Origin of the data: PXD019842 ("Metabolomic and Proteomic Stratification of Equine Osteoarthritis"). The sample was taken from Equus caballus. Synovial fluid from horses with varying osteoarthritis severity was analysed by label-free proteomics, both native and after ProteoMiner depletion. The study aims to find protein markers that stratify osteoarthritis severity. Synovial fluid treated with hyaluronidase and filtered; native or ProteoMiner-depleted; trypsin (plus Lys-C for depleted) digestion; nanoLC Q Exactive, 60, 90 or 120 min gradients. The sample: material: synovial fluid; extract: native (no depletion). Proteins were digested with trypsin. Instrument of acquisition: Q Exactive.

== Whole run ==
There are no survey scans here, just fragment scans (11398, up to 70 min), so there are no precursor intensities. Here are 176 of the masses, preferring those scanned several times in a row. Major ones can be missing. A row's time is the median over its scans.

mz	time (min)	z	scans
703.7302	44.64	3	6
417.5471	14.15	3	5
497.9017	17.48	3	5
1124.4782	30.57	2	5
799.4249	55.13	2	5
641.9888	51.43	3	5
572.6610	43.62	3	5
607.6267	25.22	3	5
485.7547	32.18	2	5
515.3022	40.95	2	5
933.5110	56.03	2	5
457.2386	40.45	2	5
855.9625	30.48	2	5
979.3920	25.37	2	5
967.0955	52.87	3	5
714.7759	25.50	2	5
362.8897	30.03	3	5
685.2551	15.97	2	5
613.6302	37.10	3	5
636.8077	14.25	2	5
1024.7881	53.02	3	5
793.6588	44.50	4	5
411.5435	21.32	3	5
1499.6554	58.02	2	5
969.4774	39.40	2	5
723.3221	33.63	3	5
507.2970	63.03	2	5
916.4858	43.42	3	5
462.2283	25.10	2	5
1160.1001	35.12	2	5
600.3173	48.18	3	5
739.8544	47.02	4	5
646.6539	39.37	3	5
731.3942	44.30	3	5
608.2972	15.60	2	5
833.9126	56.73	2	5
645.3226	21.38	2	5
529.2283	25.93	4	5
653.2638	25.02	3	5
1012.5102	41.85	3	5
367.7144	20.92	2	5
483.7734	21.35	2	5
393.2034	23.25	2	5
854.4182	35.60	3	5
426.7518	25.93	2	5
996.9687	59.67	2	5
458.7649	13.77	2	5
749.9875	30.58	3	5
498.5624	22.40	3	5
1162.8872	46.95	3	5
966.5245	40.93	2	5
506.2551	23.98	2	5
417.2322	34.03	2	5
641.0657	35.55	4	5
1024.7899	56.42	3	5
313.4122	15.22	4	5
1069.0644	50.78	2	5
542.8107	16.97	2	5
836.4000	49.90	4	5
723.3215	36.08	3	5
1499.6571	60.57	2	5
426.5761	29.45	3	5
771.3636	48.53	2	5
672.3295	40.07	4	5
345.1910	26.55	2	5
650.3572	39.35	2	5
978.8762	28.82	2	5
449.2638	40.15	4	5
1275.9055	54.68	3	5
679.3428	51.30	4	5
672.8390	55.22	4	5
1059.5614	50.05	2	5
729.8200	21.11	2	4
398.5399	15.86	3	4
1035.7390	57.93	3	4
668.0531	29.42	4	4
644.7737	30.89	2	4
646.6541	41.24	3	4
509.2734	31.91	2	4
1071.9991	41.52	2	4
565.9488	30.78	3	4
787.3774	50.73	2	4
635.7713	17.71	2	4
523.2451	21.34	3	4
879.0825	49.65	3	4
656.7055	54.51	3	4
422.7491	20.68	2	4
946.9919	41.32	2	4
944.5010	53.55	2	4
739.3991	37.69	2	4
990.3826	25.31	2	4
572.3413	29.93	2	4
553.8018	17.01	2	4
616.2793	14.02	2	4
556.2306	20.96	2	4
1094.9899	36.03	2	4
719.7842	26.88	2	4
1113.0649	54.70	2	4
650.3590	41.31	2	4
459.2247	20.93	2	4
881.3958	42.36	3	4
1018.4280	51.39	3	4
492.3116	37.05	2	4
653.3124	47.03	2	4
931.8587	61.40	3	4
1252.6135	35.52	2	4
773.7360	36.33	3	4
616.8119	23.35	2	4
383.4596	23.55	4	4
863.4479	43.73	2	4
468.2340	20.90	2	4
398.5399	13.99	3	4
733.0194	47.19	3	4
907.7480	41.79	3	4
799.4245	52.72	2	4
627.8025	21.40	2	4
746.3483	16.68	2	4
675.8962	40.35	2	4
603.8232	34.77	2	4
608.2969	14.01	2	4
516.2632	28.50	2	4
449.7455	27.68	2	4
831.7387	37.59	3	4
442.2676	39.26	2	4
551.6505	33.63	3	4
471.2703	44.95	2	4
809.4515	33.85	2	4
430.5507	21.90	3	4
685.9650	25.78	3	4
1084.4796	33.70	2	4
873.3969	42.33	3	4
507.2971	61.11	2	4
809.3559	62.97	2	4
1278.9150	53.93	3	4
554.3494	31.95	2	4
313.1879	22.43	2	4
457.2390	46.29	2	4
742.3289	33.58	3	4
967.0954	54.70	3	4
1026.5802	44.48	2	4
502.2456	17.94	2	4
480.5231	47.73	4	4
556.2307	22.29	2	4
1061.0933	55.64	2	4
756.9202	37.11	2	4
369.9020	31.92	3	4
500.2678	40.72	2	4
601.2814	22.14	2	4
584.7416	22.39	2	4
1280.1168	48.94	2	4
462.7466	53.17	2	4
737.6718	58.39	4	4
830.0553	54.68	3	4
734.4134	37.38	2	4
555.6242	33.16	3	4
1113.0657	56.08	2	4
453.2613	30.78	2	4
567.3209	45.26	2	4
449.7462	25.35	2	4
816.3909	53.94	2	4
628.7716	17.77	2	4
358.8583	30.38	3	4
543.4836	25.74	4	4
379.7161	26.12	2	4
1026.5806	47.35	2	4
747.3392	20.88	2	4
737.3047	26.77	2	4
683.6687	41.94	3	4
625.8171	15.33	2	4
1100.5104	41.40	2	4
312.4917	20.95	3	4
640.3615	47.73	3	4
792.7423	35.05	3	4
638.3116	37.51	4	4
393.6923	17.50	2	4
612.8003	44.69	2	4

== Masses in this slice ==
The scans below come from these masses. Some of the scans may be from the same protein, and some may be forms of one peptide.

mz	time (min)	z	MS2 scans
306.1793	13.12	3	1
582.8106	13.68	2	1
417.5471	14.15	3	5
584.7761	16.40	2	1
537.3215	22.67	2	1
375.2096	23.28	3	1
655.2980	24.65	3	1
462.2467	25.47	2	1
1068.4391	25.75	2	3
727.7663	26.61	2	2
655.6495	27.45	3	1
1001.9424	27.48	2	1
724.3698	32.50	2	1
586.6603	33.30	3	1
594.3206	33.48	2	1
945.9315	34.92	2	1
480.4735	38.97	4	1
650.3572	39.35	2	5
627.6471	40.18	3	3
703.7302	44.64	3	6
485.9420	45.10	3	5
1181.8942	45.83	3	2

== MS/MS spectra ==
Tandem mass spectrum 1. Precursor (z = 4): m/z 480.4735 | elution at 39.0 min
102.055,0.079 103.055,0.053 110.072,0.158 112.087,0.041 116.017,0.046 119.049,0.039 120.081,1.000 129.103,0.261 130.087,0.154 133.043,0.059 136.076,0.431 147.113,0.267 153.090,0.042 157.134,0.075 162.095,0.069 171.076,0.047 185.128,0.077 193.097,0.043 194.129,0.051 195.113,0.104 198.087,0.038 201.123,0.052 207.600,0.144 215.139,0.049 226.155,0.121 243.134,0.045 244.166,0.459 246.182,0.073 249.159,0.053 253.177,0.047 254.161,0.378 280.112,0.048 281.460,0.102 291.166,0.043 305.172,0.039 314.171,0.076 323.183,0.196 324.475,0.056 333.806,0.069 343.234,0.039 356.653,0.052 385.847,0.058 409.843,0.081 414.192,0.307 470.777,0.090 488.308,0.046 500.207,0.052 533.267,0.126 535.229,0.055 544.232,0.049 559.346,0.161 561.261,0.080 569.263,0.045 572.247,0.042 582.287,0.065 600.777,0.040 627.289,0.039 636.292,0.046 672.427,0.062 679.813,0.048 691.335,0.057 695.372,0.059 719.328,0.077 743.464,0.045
Annotated peaks:
y(1)+ +K	147.11
y(2)+ +P	244.17
y(3)+ +V	343.23
y(9)++	544.23
y(10)++ +L	600.78
y(11)++ +A	636.29
y(12)++ +S	679.81
b(2)+ +RP	254.16
b(3)+ +C(+57.02)	414.19
b(3)++	207.60
b(4)+ +F	561.26
b(6)+ +SA	719.33
b(8)++ +LE(+37.95)	500.21
y(1)-H2O+	129.10
y(1)-NH3+	130.09
y(2)-H2O+	226.16
y(9)-H2O++	535.23
y(11)-H2O++	627.29
a(4)+	533.27
a(6)+	691.34
int(AL-CO)	157.13
int(AL)	185.13
imm(E)	102.06
imm(R-NH3)	112.09
imm(F)	120.08
imm(C(cam))	133.04
imm(Y)	136.08
Best candidate: RPC(+57.02)FSALELDEGYVPK + a calcium ion in place of two protons (+37.947 Da) (site open)
Match confidence: 90%

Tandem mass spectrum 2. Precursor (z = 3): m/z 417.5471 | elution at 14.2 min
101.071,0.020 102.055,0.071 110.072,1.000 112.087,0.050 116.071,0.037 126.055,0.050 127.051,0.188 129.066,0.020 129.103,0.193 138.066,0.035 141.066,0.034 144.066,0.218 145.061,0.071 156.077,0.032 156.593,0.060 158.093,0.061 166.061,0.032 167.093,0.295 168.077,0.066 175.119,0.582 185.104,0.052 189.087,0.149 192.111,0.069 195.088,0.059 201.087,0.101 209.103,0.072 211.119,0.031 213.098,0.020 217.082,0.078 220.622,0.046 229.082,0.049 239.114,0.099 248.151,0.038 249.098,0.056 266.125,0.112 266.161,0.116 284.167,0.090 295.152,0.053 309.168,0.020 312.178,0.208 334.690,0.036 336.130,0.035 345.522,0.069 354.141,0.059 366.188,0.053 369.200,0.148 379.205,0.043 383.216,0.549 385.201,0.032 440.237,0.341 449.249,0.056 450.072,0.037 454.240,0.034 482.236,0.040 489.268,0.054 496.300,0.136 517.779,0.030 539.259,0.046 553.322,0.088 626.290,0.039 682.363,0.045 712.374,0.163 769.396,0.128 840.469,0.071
Annotated peaks:
y(1)+ +R	175.12
y(2)+ +H	312.18
y(2)++	156.59
y(3)+ +A	383.22
y(3)++	192.11
y(4)+ +I	496.30
y(5)+ +E(+57.02)	682.36
y(6)+ +S	769.40
y(6)++	385.20
y(7)++ +K	449.25
y(8)++ +H	517.78
y(8)+++	345.52
y(9)+++ +T	379.21
b(2)+ +DT	217.08
b(3)+ +H	354.14
b(4)+ +K	482.24
y(1)-NH3+	158.09
y(2)-NH3+	295.15
y(3)-NH3+	366.19
b(3)-H2O+	336.13
a(2)+	189.09
a(4)+	454.24
int(AH)	209.10
int(TH-CO)	211.12
int(TH)	239.11
int(HK)	266.16
int(HKSE(+57.02))	539.26
imm(H)	110.07
imm(R-NH3)	112.09
Best candidate: DTHKSE(+57.02)IAHR
Match confidence: 65%
Other candidates: DTHKSEIAH(+57.02)R (confidence 5%); something unlisted (confidence 30%)
The fragments leave the site open.

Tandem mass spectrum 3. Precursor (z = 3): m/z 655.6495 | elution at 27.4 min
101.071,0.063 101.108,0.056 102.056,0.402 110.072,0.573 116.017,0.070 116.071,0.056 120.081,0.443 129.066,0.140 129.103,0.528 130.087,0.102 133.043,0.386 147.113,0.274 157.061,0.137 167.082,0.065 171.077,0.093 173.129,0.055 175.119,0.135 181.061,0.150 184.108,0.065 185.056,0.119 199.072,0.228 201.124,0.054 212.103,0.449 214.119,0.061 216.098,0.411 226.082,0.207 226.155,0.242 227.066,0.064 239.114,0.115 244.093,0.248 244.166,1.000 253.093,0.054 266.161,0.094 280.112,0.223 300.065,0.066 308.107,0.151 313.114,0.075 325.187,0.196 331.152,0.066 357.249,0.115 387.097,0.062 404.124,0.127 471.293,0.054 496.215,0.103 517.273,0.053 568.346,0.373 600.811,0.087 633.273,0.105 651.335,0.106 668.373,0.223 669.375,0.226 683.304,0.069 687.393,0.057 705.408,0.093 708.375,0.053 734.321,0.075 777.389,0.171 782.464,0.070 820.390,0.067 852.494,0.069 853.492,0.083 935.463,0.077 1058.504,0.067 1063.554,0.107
Annotated peaks:
y(1)+ +K	147.11
y(2)+ +P	244.17
y(3)+ +L	357.25
y(4)+ +N	471.29
y(5)+ +P	568.35
y(6)+ +H	705.41
y(8)+ +DD	935.46
y(9)+ +K	1063.55
y(10)++ +H	600.81
y(11)++ +T	651.34
b(2)+ +NE	244.09
b(3)+ +C(+57.02)	404.12
y(1)-H2O+	129.10
y(1)-NH3+	130.09
y(2)-H2O+	226.16
b(2)-H2O+	226.08
b(2)-NH3+	227.07
b(3)-NH3+	387.10
a(2)+	216.10
int(PN-CO)	184.11
int(PN)	212.10
int(TH)	239.11
int(DH)	253.09
int(HK)	266.16
int(C(+57.02)F-CO)	280.11
int(C(+57.02)F)	308.11
int(PNL)	325.19
int(HKDD)	496.22
imm(K)	101.11
imm(E)	102.06
imm(H)	110.07
imm(F)	120.08
imm(C(cam))	133.04
Best candidate: NEC(+57.02)FLTHKDDHPNLPK
Match confidence: 99%

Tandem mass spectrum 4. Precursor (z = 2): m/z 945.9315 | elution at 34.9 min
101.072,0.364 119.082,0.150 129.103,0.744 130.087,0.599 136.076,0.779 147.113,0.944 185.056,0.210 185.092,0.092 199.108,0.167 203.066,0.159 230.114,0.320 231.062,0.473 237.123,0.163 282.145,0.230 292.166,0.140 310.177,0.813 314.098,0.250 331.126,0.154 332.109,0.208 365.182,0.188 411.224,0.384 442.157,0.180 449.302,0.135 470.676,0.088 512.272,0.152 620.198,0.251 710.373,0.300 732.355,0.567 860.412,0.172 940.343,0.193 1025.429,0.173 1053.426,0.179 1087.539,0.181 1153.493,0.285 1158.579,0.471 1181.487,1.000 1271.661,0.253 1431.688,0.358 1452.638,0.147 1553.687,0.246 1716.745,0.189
Annotated peaks: no assignments
Best candidate: no reliable match

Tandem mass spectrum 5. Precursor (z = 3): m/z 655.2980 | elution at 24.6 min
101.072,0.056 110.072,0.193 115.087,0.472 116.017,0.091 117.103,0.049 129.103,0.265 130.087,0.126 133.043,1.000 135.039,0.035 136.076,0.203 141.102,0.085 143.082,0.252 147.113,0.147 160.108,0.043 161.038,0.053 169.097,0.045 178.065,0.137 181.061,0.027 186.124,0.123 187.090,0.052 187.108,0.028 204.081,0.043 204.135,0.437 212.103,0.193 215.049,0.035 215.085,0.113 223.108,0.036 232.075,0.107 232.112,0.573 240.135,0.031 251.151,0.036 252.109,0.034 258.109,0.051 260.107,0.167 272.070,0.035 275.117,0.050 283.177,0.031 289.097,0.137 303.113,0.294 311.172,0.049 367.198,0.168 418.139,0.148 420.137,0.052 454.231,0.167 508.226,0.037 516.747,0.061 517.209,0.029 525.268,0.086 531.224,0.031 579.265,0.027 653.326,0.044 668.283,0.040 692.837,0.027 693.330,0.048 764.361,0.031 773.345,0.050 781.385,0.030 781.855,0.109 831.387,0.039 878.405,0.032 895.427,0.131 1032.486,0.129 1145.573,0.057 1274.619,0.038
Annotated peaks:
y(1)+ +K	147.11
y(2)+ +G	204.14
y(3)+ +Y	367.20
y(4)+ +S	454.23
y(5)+ +A	525.27
y(6)+ +Q	653.33
y(7)+ +Q	781.39
y(8)+ +N	895.43
y(9)+ +H	1032.49
y(9)++	516.75
y(10)+ +L	1145.57
y(11)+ +E	1274.62
y(13)++ +C(+57.02)Q	781.86
y(14)++ +V	831.39
b(2)+ +AA	143.08
b(3)+ +C(+57.02)	303.11
y(1)-H2O+	129.10
y(1)-NH3+	130.09
y(2)-H2O+	186.12
y(2)-NH3+	187.11
y(7)-NH3+	764.36
y(8)-NH3+	878.41
y(12)-H2O++	692.84
y(12)-NH3++	693.33
y(13)-NH3++	773.35
a(2)+	115.09
a(3)+	275.12
int(AC(+57.02)-CO)	204.08
int(AC(+57.02))	232.08
int(C(+57.02)V-CO)	232.11
int(LH)	251.15
int(HN)	252.11
int(QE)	258.11
int(C(+57.02)V)	260.11
int(C(+57.02)Q)	289.10
int(C(+57.02)QE)	418.14
int(C(+57.02)VC(+57.02))	420.14
int(HNQQ)	508.23
int(VC(+57.02)QE)	517.21
int(C(+57.02)QEL)	531.22
imm(Q)	101.07
imm(H)	110.07
imm(C(cam))	133.04
imm(Y)	136.08
Best candidate: AAC(+57.02)VC(+57.02)QELHNQQASYGK
Match confidence: 99%

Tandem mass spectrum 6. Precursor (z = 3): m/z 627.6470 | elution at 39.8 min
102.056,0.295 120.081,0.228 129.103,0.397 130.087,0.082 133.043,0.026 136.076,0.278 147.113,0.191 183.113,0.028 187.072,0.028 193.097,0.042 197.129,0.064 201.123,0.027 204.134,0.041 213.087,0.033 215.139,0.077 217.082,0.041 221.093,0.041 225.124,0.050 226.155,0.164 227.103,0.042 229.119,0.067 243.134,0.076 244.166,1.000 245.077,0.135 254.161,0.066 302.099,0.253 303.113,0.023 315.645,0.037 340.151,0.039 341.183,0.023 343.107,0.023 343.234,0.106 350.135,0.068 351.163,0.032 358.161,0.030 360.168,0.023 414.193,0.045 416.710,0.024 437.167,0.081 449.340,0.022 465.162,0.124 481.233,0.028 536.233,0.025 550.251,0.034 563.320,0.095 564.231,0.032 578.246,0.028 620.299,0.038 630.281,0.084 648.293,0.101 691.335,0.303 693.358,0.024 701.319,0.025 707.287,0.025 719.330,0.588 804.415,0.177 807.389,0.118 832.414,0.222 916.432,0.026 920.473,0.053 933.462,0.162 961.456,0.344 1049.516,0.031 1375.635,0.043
Compared with scan 1, the neutral mass is about 37.95 Da lighter. Recurring here: that scan's b(2)+, b(3)+, b(6)+, y(1)+, y(2)+ and y(3)+. Moved by the same mass, divided by the ion's charge: that scan's b(8)++ to 481.23.
Annotated peaks:
y(1)+ +K	147.11
y(2)+ +P	244.17
y(3)+ +V	343.23
y(5)+ +GY	563.32
y(7)+ +DE	807.39
y(8)+ +L	920.47
y(9)+ +E	1049.52
b(2)+ +RP	254.16
b(3)+ +C(+57.02)	414.19
b(5)+ +FS	648.29
b(6)+ +A	719.33
b(6)++	360.17
b(7)+ +L	832.41
b(7)++	416.71
b(8)+ +E	961.46
b(8)++	481.23
b(12)+	1375.64
y(1)-H2O+	129.10
y(1)-NH3+	130.09
y(2)-H2O+	226.16
b(5)-H2O+	630.28
b(5)-H2O++	315.65
b(6)-H2O+	701.32
b(6)-H2O++	351.16
a(5)+	620.30
a(6)+	691.34
a(7)+	804.42
a(8)+	933.46
int(EG)	187.07
int(GY-CO)	193.10
int(VP)	197.13
int(LD-CO)	201.12
int(LE-CO)	215.14
int(DE-CO)	217.08
int(GY)	221.09
int(LE-H2O)	225.12
int(LD)	229.12
int(LE)	243.13
int(DE)	245.08
int(DEG)	302.10
int(ELD-H2O)	340.15
int(EGY)	350.14
int(ELD)	358.16
int(DEGY)	465.16
imm(E)	102.06
imm(F)	120.08
imm(C(cam))	133.04
imm(Y)	136.08
Best candidate: RPC(+57.02)FSALELDEGYVPK
Match confidence: 99%

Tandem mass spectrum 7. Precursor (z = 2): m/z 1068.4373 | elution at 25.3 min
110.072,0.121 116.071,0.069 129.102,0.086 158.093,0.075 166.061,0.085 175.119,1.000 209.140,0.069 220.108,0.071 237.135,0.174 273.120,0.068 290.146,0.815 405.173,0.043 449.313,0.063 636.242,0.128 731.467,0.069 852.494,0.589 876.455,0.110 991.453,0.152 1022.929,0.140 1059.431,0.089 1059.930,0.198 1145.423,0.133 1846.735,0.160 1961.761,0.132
Annotated peaks:
y(1)+ +R	175.12
y(2)+ +D	290.15
y(3)+ +D	405.17
y(5)+ +C(+57.02)A	636.24
y(8)+ +LLE	991.45
b(2)+ +VH	237.14
b(9)+	1145.42
b(15)+	1846.74
b(16)+ +D	1961.76
y(1)-NH3+	158.09
y(2)-NH3+	273.12
a(2)+	209.14
prec-H2O++	1059.43
prec-NH3++	1059.93
imm(H)	110.07
Best candidate: VHKEC(+57.02)C(+57.02)HGDLLEC(+57.02)ADDR with a sodium ion in place of a proton (+21.982 Da) (unlocalised)
Match confidence: 40%
Other candidates: something unlisted (confidence 60%)

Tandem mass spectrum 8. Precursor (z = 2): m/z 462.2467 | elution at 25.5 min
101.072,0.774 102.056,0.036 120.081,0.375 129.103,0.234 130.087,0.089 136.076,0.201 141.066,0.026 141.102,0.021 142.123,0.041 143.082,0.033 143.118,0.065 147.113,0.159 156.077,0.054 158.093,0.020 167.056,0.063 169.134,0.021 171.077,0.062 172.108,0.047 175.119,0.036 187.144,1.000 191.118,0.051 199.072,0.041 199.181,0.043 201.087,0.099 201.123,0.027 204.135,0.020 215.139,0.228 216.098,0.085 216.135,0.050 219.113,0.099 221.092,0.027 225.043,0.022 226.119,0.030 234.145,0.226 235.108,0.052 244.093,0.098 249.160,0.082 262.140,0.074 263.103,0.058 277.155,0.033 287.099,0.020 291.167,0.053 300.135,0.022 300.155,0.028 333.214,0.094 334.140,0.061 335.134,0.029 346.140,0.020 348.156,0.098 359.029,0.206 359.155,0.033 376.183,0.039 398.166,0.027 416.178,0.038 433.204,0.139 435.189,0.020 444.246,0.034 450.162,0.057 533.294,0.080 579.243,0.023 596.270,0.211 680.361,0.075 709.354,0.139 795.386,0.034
Annotated peaks:
y(1)+ +K	147.11
y(2)+ +N(+0.98)	262.14
y(3)+ +N	376.18
y(4)+ +G	433.20
y(5)+ +Y	596.27
y(6)+ +I	709.35
b(2)+ +TL	215.14
y(1)-H2O+	129.10
y(1)-NH3+	130.09
y(3)-NH3+	359.16
y(4)-NH3+	416.18
y(5)-NH3+	579.24
a(2)+	187.14
int(GNN(+0.98))	287.10
int(YGN)	335.13
int(YGNN(+0.98))	450.16
imm(Y)	136.08
Best candidate: TLIYGNN(+0.98)K
Match confidence: 90%
Other candidates: TLIYGDNK (confidence 10%)
Another sequence also explains some of the peaks.

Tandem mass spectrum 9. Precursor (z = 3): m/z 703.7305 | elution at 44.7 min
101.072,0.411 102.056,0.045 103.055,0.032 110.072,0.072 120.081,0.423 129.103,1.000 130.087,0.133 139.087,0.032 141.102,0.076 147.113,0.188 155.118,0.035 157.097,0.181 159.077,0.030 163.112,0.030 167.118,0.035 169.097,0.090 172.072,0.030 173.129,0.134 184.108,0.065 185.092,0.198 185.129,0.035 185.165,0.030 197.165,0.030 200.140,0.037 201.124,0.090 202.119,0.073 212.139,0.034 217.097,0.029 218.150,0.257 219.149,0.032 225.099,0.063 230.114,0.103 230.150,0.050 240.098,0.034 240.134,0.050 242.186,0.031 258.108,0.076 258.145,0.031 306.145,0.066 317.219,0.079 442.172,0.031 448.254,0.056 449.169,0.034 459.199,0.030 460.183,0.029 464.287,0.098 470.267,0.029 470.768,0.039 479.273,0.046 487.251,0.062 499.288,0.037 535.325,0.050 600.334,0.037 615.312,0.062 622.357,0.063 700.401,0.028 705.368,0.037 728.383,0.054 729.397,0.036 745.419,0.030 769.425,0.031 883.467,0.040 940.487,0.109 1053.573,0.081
Annotated peaks:
y(1)+ +K	147.11
y(2)+ +A	218.15
y(3)+ +V	317.22
y(4)+ +F	464.29
y(5)+ +A	535.33
y(6)+ +S	622.36
y(7)+ +F	769.43
y(8)+ +N	883.47
y(9)+ +G	940.49
y(10)+ +L	1053.57
b(2)+ +(+57.02)-AT	230.11
b(4)+ +KE	487.25
b(5)+ +Q	615.31
b(8)++ +LKT	479.27
y(1)-H2O+	129.10
y(1)-NH3+	130.09
y(2)-H2O+	200.14
y(2)-NH3+	201.12
b(8)-H2O++	470.27
a(1)+	101.07
a(2)+	202.12
int(SA)	159.08
int(GN)	172.07
int(TK-H2O)	212.14
int(TK)	230.15
int(EQ-H2O)	240.10
int(KE-H2O)	240.13
int(LK)	242.19
int(EQ)	258.11
int(KE)	258.15
int(FSA)	306.15
int(KEQL)	499.29
imm(E)	102.06
imm(F)	120.08
Best candidate: (+57.02)-ATKEQLKTVLGNFSAFVAK
Match confidence: 75%
Other candidates: something unlisted (confidence 25%)

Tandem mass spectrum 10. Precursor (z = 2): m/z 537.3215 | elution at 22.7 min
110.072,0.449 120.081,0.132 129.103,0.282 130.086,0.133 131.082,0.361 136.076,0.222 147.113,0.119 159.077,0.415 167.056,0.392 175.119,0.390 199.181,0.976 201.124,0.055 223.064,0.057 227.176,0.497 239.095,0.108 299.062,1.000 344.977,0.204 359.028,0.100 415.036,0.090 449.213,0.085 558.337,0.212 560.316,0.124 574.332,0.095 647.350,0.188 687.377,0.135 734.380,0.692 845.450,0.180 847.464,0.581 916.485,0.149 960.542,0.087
Annotated peaks:
y(1)+ +R	175.12
y(4)+ +AK(+57.02)E	560.32
y(5)+ +S	647.35
y(6)+ +S	734.38
y(7)+ +L	847.46
y(8)+ +L	960.54
b(2)+ +IL	227.18
a(2)+	199.18
int(SA-CO)	131.08
int(SA)	159.08
int(LS)	201.12
Best candidate: ILLSSAK(+57.02)ER
Match confidence: 40%
Other candidates: ILLSSAKE(+57.02)R (confidence 30%); something unlisted (confidence 30%)
The fragments leave the site open.

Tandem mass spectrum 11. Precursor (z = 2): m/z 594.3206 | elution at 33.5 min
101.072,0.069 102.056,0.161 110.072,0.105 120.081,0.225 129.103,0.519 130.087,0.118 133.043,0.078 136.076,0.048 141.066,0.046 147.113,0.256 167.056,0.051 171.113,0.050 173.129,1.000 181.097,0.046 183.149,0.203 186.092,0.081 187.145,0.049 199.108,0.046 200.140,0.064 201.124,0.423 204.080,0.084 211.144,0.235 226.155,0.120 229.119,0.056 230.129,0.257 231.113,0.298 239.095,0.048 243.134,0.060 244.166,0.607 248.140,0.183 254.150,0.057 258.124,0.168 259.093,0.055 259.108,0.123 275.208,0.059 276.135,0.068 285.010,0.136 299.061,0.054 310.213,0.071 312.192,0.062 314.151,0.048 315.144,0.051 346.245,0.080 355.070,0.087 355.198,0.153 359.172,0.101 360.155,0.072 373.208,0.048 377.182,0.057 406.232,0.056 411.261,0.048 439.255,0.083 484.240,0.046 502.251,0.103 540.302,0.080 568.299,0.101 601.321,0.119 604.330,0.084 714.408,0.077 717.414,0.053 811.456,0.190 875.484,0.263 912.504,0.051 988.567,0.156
Annotated peaks:
y(1)+ +K	147.11
y(2)+ +P	244.17
y(3)+ +E	373.21
y(4)+ +E	502.25
y(5)+ +V	601.32
y(6)+ +L	714.41
y(7)+ +P	811.46
y(7)++	406.23
y(8)+ +T	912.50
b(2)+ +QF	276.14
b(3)+ +T	377.18
y(1)-H2O+	129.10
y(1)-NH3+	130.09
y(2)-H2O+	226.16
y(3)-H2O+	355.20
y(4)-H2O+	484.24
b(2)-H2O+	258.12
b(2)-NH3+	259.11
b(3)-H2O+	359.17
b(3)-NH3+	360.16
a(1)+	101.07
a(2)+	248.14
int(PLV)	310.21
int(TPL)	312.19
int(TPLV)	411.26
int(PLVE)	439.26
int(PLVEE)	568.30
imm(E)	102.06
imm(F)	120.08
Best candidate: QFTPLVEEPK
Match confidence: 99%

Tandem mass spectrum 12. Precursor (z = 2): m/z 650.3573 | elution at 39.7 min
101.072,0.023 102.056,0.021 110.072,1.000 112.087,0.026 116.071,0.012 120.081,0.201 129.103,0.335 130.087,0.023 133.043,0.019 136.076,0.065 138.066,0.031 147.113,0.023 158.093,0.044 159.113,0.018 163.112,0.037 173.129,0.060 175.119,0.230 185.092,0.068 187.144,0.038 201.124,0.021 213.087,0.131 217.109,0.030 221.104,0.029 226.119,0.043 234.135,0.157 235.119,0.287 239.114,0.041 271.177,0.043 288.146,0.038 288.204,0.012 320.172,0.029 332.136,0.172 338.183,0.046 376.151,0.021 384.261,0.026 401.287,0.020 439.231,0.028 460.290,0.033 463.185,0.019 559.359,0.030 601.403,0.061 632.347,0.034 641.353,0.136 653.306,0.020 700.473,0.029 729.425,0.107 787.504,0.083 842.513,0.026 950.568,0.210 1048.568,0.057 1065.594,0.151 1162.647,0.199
Annotated peaks:
y(1)+ +R	175.12
y(2)+ +L	288.20
y(3)+ +L	401.29
y(5)+ +SL	601.40
y(6)+ +V	700.47
y(7)+ +S	787.50
y(8)+ +Y	950.57
y(9)+ +D	1065.59
y(10)+ +P	1162.65
b(2)+ +HP	235.12
y(1)-NH3+	158.09
y(2)-NH3+	271.18
y(3)-NH3+	384.26
y(9)-NH3+	1048.57
b(2)-H2O+	217.11
b(3)-H2O+	332.14
prec-H2O++	641.35
int(SL-CO)	173.13
int(PD-CO)	185.09
int(SL)	201.12
int(PD)	213.09
int(PDY)	376.15
int(PDYS)	463.19
imm(H)	110.07
imm(R-NH3)	112.09
imm(Y)	136.08
Best candidate: HPDYSVSLLLR
Match confidence: 99%

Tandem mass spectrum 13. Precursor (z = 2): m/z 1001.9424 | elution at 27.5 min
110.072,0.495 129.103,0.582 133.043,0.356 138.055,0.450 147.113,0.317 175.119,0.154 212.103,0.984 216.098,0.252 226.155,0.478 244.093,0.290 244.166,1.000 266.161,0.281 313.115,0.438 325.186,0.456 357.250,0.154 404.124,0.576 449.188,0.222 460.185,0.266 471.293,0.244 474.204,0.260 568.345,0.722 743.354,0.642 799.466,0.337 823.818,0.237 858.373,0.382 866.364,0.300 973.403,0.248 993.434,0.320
Relative to scan 3, this peptide measures about 37.94 Da heavier. Recurring here: that scan's b(2)+, b(3)+, y(1)+, y(2)+, y(3)+, y(4)+ and y(5)+. Shifted by that mass: scan 3's y(8)+ to 973.40.
Annotated peaks:
y(1)+ +K	147.11
y(2)+ +P	244.17
y(3)+ +L	357.25
y(4)+ +N	471.29
y(5)+ +P	568.35
y(7)+ +D(+37.95)H	858.37
y(8)+ +D	973.40
b(2)+ +NE	244.09
b(3)+ +C(+57.02)	404.12
b(13)++	823.82
y(1)-H2O+	129.10
y(2)-H2O+	226.16
a(2)+	216.10
prec-NH3++	993.43
int(PN)	212.10
int(HK)	266.16
int(PNL)	325.19
imm(H)	110.07
imm(C(cam))	133.04
Best candidate: NEC(+57.02)FLTHKDDHPNLPK plus a calcium ion in place of two protons (+37.947 Da), site not determined
Match confidence: 90%

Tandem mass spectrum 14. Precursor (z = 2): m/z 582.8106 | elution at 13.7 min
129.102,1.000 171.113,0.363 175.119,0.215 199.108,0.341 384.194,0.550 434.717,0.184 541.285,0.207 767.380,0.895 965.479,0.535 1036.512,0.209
Annotated peaks:
y(1)+ +R	175.12
y(4)+ +QTH	541.29
y(6)+ +PE	767.38
y(6)++	384.19
y(7)++ +T	434.72
y(8)+ +P	965.48
y(9)+ +A	1036.51
int(PT-CO)	171.11
int(PT)	199.11
Best candidate: KAPTPEQTHR
Match confidence: 99%

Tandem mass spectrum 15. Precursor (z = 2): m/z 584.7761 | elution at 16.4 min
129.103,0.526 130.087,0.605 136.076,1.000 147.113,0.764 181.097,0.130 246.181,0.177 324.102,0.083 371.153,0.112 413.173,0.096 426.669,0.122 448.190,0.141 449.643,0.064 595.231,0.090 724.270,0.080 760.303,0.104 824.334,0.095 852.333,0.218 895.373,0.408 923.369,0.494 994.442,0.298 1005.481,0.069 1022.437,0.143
Annotated peaks:
y(1)+ +K	147.11
y(2)+ +V	246.18
y(8)+	1005.48
b(2)+ +YC(+57.02)	324.10
b(4)+ +DR	595.23
b(5)+ +E	724.27
b(6)+ +Q	852.33
b(6)++	426.67
b(7)+ +A	923.37
b(8)+ +V	1022.44
y(1)-H2O+	129.10
y(1)-NH3+	130.09
a(6)+	824.33
a(7)+	895.37
a(8)+	994.44
imm(Y)	136.08
Best candidate: YC(+57.02)DREQAVK
Match confidence: 99%

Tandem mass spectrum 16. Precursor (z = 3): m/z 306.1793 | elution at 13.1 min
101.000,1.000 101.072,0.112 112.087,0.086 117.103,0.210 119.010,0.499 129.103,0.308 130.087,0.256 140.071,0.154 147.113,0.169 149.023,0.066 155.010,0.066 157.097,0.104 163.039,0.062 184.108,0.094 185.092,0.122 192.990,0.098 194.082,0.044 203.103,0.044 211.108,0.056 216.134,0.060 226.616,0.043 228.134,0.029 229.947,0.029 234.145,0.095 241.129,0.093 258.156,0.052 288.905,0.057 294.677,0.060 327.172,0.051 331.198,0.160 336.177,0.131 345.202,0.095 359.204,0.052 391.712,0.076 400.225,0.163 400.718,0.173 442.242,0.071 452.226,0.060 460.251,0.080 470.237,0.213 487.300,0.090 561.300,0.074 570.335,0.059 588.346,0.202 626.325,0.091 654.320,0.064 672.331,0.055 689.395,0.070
Annotated peaks:
y(1)+ +K	147.11
y(2)+ +S	234.15
y(3)+ +P	331.20
y(4)+ +R	487.30
y(5)+ +T	588.35
y(5)++	294.68
y(6)+ +T	689.40
y(6)++	345.20
b(2)+ +VQ	228.13
y(1)-H2O+	129.10
y(1)-NH3+	130.09
y(2)-H2O+	216.13
y(3)-H2O++	157.10
y(5)-H2O+	570.34
y(7)-H2O++	400.23
y(7)-NH3++	400.72
b(2)-NH3+	211.11
int(TTR)	359.20
int(TRPS)	442.24
imm(Q)	101.07
imm(R-NH3)	112.09
Best candidate: VQTTRPSK
Match confidence: 99%

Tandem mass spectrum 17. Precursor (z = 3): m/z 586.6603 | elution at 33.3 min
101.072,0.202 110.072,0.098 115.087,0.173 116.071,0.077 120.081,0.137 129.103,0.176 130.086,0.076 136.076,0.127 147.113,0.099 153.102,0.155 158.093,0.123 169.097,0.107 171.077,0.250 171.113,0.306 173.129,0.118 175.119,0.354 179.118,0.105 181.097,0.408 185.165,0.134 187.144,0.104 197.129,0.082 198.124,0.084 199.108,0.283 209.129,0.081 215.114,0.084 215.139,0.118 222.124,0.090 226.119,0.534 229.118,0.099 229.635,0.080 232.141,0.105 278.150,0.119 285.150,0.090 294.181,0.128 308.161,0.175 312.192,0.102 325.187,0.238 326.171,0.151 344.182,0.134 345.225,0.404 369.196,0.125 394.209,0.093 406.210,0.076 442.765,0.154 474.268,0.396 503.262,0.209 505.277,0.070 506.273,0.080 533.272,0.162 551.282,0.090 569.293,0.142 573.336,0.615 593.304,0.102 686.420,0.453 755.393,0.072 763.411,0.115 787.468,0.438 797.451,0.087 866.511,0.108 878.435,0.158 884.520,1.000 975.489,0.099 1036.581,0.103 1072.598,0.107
Annotated peaks:
y(1)+ +R	175.12
y(2)+ +G	232.14
y(3)+ +I	345.23
y(4)+ +E	474.27
y(5)+ +V	573.34
y(6)+ +L	686.42
y(7)+ +T	787.47
y(8)+ +P	884.52
y(8)++	442.77
y(10)+ +ST	1072.60
y(1)-NH3+	158.09
y(2)-NH3+	215.11
y(8)-H2O+	866.51
b(2)-H2O+	344.18
b(4)-H2O+	569.29
b(4)-H2O++	285.15
b(6)-H2O+	755.39
int(AP)	169.10
int(IG)	171.11
int(TP-H2O)	181.10
int(TL-CO)	187.14
int(TL-H2O)	197.13
int(PQ-CO)	198.12
int(TP)	199.11
int(TL)	215.14
int(PQ)	226.12
int(VE)	229.12
int(PTL-H2O)	294.18
int(PTL)	312.19
int(PQV)	325.19
imm(Q)	101.07
Best candidate: K(+162.05)APQVSTPTLVEIGR
Match confidence: 85%
Other candidates: something unlisted (confidence 15%)

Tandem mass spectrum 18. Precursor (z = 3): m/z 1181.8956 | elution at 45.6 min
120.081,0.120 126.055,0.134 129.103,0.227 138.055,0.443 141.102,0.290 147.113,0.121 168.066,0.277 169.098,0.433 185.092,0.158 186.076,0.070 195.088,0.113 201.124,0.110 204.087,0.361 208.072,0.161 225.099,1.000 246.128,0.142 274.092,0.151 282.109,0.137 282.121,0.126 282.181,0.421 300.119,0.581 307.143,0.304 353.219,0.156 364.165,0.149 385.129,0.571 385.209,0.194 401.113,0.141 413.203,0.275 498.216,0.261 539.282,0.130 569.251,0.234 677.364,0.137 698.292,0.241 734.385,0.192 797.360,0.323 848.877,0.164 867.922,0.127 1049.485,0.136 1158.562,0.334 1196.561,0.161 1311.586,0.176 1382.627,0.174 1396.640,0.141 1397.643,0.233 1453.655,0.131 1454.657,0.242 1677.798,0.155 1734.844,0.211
Annotated peaks:
y(1)+ +K	147.11
y(2)+ +C(+57.02)	307.14
y(5)+ +K(+57.02)EI	734.39
y(8)+ +AED	1049.49
y(9)+ +F	1196.56
y(10)+ +D	1311.59
y(11)+ +A	1382.63
y(12)+ +A	1453.66
y(15)+ +PAL	1734.84
y(15)++	867.92
b(2)+ +SH	225.10
b(3)+ +C(+57.02)	385.13
b(4)+ +I	498.22
b(5)+ +A	569.25
b(6)+ +E	698.29
b(7)+ +V	797.36
b(12)+	1397.64
b(15)++ +PSD	848.88
y(1)-H2O+	129.10
b(26)-H2O++	1396.64
int(PA-CO)	141.10
int(PA)	169.10
int(PS)	185.09
int(PSD-H2O)	282.11
int(LPA)	282.18
int(PSD)	300.12
int(PALA)	353.22
int(DLPS)	413.20
int(PALAAD)	539.28
imm(F)	120.08
Best candidate: SHC(+57.02)IAEVKEDDLPSDLPALAADFAEDK(+57.02)EIC(+57.02)K
Match confidence: 25%
Other candidates: SHC(+57.02)IAEVKEDDLPSDLPALAADFAE(+57.02)DKEIC(+57.02)K (confidence 20%); SHC(+57.02)IAEVKEDDLPSDLPALAADFAEDKE(+57.02)IC(+57.02)K (confidence 15%); SHC(+57.02)IAEVKEDDLPSDLPALAADFAED(+57.02)KEIC(+57.02)K (confidence 10%); something unlisted (confidence 30%)
The fragments leave the site open.

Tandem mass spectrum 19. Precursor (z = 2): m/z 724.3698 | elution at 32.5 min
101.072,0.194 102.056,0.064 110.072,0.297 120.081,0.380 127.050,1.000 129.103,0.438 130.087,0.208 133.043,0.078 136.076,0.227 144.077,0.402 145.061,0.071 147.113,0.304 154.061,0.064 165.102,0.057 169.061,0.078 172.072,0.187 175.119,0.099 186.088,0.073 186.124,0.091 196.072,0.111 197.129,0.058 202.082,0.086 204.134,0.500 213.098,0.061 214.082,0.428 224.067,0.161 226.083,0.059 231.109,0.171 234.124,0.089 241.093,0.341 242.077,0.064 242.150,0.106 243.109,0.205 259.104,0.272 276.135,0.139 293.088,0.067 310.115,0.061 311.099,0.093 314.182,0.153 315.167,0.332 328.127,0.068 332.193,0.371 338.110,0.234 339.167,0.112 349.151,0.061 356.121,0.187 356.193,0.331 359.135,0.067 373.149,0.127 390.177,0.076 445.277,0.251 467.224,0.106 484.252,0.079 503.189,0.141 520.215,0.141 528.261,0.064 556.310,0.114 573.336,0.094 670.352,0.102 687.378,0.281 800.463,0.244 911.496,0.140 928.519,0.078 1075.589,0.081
Annotated peaks:
y(1)+ +K	147.11
y(2)+ +G	204.13
y(3)+ +Q	332.19
y(4)+ +L	445.28
y(5)+ +Q	573.34
y(6)+ +N	687.38
y(7)+ +L	800.46
y(8)+ +Q	928.52
y(9)+ +F	1075.59
b(1)+ +(+57.02)-N	172.07
b(2)+ +S	259.10
b(3)+ +N	373.15
b(4)+ +F	520.22
y(1)-H2O+	129.10
y(1)-NH3+	130.09
y(2)-H2O+	186.12
y(3)-H2O+	314.18
y(3)-NH3+	315.17
y(5)-NH3+	556.31
y(6)-NH3+	670.35
y(8)-NH3+	911.50
b(2)-H2O+	241.09
b(2)-NH3+	242.08
b(3)-NH3+	356.12
b(4)-NH3+	503.19
a(1)+	144.08
a(2)+	231.11
int(QG)	186.09
int(SN)	202.08
int(QL)	242.15
int(NQ)	243.11
int(FQ)	276.14
int(SNF)	349.15
int(QLN)	356.19
int(NFQ)	390.18
int(QLNQ)	484.25
imm(Q)	101.07
imm(F)	120.08
Best candidate: (+57.02)-NSNFQLNQLQGK
Match confidence: 85%
Other candidates: something unlisted (confidence 15%)

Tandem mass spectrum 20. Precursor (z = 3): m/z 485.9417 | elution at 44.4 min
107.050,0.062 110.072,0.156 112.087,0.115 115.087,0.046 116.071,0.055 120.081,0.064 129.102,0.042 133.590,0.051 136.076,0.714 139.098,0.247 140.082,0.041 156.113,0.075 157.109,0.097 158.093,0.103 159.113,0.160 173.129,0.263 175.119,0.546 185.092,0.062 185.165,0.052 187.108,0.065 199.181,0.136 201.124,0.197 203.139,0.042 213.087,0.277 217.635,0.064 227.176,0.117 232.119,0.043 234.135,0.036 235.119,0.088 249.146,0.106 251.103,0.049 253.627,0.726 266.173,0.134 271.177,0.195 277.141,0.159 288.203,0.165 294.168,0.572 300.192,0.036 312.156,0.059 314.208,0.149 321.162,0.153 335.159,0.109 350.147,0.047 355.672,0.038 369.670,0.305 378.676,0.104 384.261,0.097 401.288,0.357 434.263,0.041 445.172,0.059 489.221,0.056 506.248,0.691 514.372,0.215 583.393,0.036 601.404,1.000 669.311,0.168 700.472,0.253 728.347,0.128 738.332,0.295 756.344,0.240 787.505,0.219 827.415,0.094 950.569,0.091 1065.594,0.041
Compared with scan 12, this peptide measures about 156.10 Da heavier. Shared peaks include scan 12's y(1)+, y(2)+, y(3)+, y(5)+, y(6)+, y(7)+, y(8)+ and y(9)+.
Annotated peaks:
y(1)+ +R	175.12
y(2)+ +L	288.20
y(3)+ +L	401.29
y(4)+ +L	514.37
y(5)+ +S	601.40
y(6)+ +V	700.47
y(7)+ +S	787.51
y(8)+ +Y	950.57
y(9)+ +D	1065.59
b(2)+ +RH	294.17
b(4)+ +PD	506.25
b(4)++	253.63
b(5)+ +Y	669.31
b(5)++	335.16
b(6)+ +S	756.34
b(6)++	378.68
y(1)-H2O+	157.11
y(1)-NH3+	158.09
y(2)-NH3+	271.18
y(3)-NH3+	384.26
y(5)-H2O+	583.39
b(2)-NH3+	277.14
b(3)-H2O++	187.11
b(4)-NH3+	489.22
b(6)-H2O+	738.33
b(6)-H2O++	369.67
a(2)+	266.17
a(6)+	728.35
int(SL-CO)	173.13
int(PD-CO)	185.09
int(LL-CO)	199.18
int(SL)	201.12
int(PD)	213.09
int(LL)	227.18
int(HP)	235.12
int(YS)	251.10
int(VSL)	300.19
int(SLL)	314.21
int(HPD)	350.15
imm(H)	110.07
imm(R-NH3)	112.09
imm(Y)	136.08
Best candidate: RHPDYSVSLLLR
Match confidence: 99%

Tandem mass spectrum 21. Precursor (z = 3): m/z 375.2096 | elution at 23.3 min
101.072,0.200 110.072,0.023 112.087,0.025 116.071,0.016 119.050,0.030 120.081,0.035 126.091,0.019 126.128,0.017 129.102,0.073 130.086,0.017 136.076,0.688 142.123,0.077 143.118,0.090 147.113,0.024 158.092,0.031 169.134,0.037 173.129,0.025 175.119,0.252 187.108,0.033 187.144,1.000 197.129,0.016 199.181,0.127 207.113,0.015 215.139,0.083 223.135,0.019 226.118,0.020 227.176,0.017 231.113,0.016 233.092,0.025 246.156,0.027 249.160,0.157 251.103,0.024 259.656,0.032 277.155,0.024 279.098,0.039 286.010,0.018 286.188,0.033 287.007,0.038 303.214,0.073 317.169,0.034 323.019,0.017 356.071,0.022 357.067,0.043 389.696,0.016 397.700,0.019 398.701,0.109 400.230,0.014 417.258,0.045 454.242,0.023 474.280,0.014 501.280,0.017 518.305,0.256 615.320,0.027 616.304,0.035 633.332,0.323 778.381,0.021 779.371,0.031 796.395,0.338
Annotated peaks:
y(1)+ +R	175.12
y(2)+ +K	303.21
y(3)+ +N	417.26
y(4)+ +T	518.31
y(4)++	259.66
y(5)+ +D	633.33
y(5)++	317.17
y(6)+ +Y	796.40
y(6)++	398.70
b(2)+ +TL	215.14
y(1)-NH3+	158.09
y(2)-NH3+	286.19
y(3)-NH3+	400.23
y(4)-NH3+	501.28
y(5)-H2O+	615.32
y(5)-NH3+	616.30
y(6)-H2O+	778.38
y(6)-NH3+	779.37
y(6)-H2O++	389.70
b(2)-H2O+	197.13
a(2)+	187.14
int(LI-CO)	199.18
int(LI)	227.18
int(IY-CO)	249.16
int(YD-CO)	251.10
int(IY)	277.16
int(YD)	279.10
imm(R-NH3)	112.09
imm(Y)	136.08
Best candidate: TLIYDTNKR
Match confidence: 99%

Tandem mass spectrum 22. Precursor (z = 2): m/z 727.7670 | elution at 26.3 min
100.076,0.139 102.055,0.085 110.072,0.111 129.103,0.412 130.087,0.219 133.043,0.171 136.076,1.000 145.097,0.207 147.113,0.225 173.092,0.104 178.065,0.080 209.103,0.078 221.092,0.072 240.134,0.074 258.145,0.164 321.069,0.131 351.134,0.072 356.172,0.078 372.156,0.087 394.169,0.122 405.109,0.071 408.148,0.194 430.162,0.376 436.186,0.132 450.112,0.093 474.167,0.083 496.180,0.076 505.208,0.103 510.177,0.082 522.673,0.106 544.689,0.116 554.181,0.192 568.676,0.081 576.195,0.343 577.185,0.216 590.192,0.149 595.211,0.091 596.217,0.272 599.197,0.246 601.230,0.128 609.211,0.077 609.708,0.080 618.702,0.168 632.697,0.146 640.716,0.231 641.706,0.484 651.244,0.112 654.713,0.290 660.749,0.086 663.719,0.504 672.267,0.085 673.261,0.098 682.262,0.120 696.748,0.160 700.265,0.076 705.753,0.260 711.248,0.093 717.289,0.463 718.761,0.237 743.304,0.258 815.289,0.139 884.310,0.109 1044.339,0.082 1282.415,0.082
Annotated peaks:
y(1)+ +K	147.11
y(3)+ +C(+57.02)E	436.19
y(4)+ +C(+57.02)	596.22
y(5)+ +D	711.25
b(2)+ +AT	173.09
y(1)-H2O+	129.10
y(1)-NH3+	130.09
y(2)-H2O+	258.15
y(8)-H2O+	1044.34
y(8)-H2O++	522.67
a(2)+	145.10
prec-H2O++	718.76
int(C(+57.02)C(+57.02)E)	450.11
imm(E)	102.06
imm(C(cam))	133.04
imm(Y)	136.08
Best candidate: ATYGELADC(+57.02)C(+57.02)EK, carrying a calcium ion in place of two protons (+37.947 Da) at an undetermined site
Match confidence: 90%

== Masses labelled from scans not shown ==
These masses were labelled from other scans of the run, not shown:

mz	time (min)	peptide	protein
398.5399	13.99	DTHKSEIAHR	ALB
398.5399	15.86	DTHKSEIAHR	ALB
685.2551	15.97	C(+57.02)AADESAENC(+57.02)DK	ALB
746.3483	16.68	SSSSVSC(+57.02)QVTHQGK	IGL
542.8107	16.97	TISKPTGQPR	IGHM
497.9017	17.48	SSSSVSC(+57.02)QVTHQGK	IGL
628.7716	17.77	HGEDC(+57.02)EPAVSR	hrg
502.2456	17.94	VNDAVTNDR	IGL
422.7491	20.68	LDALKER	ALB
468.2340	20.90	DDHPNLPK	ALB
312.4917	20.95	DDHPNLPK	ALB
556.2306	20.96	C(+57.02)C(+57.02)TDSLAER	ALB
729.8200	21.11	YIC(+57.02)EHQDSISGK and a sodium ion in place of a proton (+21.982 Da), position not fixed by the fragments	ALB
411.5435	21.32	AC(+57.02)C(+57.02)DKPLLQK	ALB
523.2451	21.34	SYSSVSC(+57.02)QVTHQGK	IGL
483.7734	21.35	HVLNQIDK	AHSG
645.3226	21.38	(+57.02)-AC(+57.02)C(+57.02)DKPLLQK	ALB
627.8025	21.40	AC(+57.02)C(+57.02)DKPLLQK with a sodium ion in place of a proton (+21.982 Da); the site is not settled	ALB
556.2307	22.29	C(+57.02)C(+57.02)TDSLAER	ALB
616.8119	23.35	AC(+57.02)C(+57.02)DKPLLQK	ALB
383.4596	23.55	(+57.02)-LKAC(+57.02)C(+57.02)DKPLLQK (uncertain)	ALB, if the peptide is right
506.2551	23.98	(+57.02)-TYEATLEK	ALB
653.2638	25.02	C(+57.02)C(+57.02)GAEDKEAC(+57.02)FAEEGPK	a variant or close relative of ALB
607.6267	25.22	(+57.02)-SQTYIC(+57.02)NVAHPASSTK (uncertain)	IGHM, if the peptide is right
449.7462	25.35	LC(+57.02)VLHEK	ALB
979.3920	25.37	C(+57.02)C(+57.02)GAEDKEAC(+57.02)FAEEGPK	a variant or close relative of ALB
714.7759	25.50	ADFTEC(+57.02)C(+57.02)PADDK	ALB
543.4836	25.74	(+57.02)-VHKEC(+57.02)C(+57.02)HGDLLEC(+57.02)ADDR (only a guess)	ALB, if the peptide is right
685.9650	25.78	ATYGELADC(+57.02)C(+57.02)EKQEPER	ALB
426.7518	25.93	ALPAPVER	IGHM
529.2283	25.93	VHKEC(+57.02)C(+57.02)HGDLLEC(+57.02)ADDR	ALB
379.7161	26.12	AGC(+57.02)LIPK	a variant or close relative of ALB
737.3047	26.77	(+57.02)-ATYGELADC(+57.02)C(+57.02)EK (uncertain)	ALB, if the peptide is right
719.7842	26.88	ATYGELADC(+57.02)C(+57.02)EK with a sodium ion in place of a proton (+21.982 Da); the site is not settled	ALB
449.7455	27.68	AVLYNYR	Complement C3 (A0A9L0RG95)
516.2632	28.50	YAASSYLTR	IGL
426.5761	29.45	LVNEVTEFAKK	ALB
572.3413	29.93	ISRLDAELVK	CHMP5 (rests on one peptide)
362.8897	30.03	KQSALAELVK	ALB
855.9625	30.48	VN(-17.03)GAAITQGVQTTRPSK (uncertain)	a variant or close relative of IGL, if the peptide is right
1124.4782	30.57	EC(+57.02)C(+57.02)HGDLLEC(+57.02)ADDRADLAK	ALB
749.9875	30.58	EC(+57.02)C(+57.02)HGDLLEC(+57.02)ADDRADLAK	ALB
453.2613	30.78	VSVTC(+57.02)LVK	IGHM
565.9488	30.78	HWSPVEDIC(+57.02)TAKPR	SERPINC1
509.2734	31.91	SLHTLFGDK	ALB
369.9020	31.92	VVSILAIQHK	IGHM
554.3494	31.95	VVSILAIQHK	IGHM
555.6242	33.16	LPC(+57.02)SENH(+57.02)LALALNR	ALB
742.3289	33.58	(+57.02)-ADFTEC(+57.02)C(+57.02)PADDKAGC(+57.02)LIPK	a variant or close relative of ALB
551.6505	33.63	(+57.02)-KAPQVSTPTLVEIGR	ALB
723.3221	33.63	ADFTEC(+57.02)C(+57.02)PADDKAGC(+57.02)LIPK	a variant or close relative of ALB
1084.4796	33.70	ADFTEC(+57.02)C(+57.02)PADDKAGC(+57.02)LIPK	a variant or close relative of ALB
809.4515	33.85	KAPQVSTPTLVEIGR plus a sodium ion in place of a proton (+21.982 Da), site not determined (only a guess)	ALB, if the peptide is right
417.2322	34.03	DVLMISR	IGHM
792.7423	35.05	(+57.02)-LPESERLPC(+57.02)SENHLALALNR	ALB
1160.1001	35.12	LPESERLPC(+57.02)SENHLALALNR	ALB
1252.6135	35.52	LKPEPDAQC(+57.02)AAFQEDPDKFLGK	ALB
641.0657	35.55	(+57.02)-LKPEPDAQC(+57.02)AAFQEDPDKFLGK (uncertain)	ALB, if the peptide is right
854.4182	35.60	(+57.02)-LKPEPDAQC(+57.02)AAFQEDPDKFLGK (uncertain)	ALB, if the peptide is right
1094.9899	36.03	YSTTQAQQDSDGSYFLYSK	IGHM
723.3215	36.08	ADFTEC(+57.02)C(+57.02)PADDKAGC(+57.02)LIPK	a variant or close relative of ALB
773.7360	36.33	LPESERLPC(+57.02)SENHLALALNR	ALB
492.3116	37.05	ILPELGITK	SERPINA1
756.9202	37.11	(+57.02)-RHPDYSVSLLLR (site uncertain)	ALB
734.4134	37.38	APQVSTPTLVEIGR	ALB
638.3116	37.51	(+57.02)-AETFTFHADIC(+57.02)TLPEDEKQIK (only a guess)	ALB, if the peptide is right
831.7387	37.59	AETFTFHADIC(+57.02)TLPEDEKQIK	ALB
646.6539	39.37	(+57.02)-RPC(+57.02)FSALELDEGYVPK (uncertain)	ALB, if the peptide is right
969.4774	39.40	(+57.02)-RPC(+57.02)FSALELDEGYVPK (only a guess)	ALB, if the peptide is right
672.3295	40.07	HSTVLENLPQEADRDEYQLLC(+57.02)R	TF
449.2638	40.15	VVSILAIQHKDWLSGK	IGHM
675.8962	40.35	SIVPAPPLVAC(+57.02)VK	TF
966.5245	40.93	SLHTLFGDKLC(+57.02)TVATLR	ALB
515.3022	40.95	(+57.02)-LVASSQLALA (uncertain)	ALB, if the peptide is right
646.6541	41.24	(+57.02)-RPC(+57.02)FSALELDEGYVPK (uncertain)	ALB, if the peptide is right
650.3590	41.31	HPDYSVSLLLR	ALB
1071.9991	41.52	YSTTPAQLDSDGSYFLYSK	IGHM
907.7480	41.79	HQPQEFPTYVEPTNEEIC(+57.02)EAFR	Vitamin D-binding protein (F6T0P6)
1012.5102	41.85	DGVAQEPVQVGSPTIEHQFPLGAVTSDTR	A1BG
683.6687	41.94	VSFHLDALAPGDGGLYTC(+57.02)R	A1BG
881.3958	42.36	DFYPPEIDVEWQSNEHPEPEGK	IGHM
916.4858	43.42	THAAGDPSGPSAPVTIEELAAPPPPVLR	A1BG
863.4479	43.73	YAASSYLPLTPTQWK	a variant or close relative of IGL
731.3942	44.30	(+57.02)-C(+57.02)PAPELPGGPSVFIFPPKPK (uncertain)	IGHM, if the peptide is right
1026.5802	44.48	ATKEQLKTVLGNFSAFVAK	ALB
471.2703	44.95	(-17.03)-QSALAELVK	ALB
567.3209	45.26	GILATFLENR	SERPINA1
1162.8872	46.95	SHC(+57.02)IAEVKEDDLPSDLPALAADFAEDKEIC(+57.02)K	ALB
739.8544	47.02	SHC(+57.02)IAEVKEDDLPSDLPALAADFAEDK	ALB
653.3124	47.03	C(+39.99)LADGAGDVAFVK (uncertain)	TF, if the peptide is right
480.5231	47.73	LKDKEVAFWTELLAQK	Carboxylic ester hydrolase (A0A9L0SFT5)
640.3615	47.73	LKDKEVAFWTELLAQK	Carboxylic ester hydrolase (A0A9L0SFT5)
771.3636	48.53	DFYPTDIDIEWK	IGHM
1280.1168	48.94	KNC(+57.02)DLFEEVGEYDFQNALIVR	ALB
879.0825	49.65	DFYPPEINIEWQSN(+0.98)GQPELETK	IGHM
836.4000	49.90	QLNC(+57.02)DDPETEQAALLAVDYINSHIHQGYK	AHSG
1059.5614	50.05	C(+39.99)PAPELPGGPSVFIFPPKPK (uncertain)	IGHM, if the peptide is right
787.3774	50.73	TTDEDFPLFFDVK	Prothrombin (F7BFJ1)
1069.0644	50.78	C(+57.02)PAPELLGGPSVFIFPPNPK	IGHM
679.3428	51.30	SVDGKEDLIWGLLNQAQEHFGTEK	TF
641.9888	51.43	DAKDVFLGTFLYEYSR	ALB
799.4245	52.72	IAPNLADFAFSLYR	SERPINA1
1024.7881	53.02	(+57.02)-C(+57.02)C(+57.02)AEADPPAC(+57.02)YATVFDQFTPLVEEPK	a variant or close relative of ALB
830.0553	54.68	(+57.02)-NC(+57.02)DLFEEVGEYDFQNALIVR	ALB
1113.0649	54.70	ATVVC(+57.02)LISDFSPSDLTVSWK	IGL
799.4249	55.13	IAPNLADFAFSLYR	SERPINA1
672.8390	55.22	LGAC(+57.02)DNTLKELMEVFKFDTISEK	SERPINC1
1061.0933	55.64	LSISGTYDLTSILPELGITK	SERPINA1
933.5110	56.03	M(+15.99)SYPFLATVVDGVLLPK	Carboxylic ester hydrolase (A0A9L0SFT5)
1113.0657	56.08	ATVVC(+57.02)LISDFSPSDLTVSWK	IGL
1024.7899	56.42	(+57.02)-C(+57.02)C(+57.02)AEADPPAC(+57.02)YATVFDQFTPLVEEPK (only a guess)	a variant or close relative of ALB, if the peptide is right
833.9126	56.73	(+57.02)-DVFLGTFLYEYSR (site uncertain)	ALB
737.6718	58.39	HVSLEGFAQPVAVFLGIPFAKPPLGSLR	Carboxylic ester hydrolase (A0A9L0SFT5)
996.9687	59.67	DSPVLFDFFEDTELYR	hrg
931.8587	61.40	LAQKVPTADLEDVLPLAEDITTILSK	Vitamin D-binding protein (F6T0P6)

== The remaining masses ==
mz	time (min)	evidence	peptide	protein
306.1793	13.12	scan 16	VQTTRPSK	a variant or close relative of IGL
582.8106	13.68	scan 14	KAPTPEQTHR	SERPINF2
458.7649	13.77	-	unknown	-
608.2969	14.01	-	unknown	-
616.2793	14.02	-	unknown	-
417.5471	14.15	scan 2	DTHKSE(+57.02)IAHR (uncertain)	ALB, if the peptide is right
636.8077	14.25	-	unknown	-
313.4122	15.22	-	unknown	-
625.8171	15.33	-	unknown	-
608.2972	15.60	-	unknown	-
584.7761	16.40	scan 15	YC(+57.02)DREQAVK	ECM1
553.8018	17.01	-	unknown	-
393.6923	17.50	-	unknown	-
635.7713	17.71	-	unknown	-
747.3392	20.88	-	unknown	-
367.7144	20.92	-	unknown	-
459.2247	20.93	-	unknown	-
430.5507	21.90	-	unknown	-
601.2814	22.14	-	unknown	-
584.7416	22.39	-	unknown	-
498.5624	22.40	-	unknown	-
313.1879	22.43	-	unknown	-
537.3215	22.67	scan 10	ILLSSAK(+57.02)ER (only a guess)	ALB, if the peptide is right
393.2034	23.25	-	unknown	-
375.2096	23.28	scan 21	TLIYDTNKR	a variant or close relative of IGL
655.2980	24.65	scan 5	AAC(+57.02)VC(+57.02)QELHNQQASYGK	TF
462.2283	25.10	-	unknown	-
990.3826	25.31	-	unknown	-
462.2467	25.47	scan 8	TLIYGNN(+0.98)K	IGL
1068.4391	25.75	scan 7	VHKEC(+57.02)C(+57.02)HGDLLEC(+57.02)ADDR and a sodium ion in place of a proton (+21.982 Da), position not fixed by the fragments (only a guess)	ALB, if the peptide is right
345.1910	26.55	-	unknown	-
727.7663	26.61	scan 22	ATYGELADC(+57.02)C(+57.02)EK, carrying a calcium ion in place of two protons (+37.947 Da) at an undetermined site	ALB
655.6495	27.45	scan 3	NEC(+57.02)FLTHKDDHPNLPK	ALB
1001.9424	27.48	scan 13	NEC(+57.02)FLTHKDDHPNLPK with a calcium ion in place of two protons (+37.947 Da); the site is not settled	ALB
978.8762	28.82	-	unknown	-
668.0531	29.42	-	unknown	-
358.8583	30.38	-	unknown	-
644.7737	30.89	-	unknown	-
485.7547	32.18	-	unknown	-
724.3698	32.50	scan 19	(+57.02)-NSNFQLNQLQGK	TF
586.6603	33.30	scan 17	K(+162.05)APQVSTPTLVEIGR	ALB
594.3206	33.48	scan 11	QFTPLVEEPK	ALB
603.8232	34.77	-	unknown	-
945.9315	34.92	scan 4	unknown	-
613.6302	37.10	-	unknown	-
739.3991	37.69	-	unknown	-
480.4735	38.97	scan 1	RPC(+57.02)FSALELDEGYVPK with a calcium ion in place of two protons (+37.947 Da) (unlocalised)	ALB
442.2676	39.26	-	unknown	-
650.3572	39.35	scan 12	HPDYSVSLLLR	ALB
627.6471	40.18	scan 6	RPC(+57.02)FSALELDEGYVPK	ALB
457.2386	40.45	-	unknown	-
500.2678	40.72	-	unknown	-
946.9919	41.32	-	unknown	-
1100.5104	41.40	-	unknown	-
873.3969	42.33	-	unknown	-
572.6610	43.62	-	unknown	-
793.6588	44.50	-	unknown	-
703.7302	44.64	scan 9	(+57.02)-ATKEQLKTVLGNFSAFVAK (uncertain)	ALB, if the peptide is right
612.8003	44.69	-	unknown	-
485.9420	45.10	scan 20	RHPDYSVSLLLR	ALB
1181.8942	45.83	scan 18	SHC(+57.02)IAEVKEDDLPSDLPALAADFAEDK(+57.02)EIC(+57.02)K (only a guess)	ALB, if the peptide is right
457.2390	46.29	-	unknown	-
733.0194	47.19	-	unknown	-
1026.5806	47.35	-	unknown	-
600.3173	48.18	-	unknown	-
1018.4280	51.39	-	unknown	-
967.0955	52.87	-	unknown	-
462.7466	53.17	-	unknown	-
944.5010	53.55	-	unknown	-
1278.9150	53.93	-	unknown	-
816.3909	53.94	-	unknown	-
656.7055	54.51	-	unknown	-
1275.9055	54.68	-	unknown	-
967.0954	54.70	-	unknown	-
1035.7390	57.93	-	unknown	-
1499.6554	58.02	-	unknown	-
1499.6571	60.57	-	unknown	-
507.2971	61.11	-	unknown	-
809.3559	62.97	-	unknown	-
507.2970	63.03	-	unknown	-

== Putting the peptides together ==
- Scans 1, 3, 6, 11, 12, 13, 17, 20 and 22: 7 peptides of Albumin (ALB, P35747). These scans cover residues 106-117, 123-138, 360-371, 399-408, 437-451 and 508-523 of its 607 residues. Scans 2, 7, 9, 10 and 18 may belong here too.
- Scans 5 and 19: 2 peptides of Serotransferrin (TF, P27425). These scans cover residues 120-131 and 621-637 of its 706 residues.
- Scans 8 and 16: 2 peptides of Immmunoglobulin lambda light chain variable region (IGL, A0A0A1E981) or of its close relatives.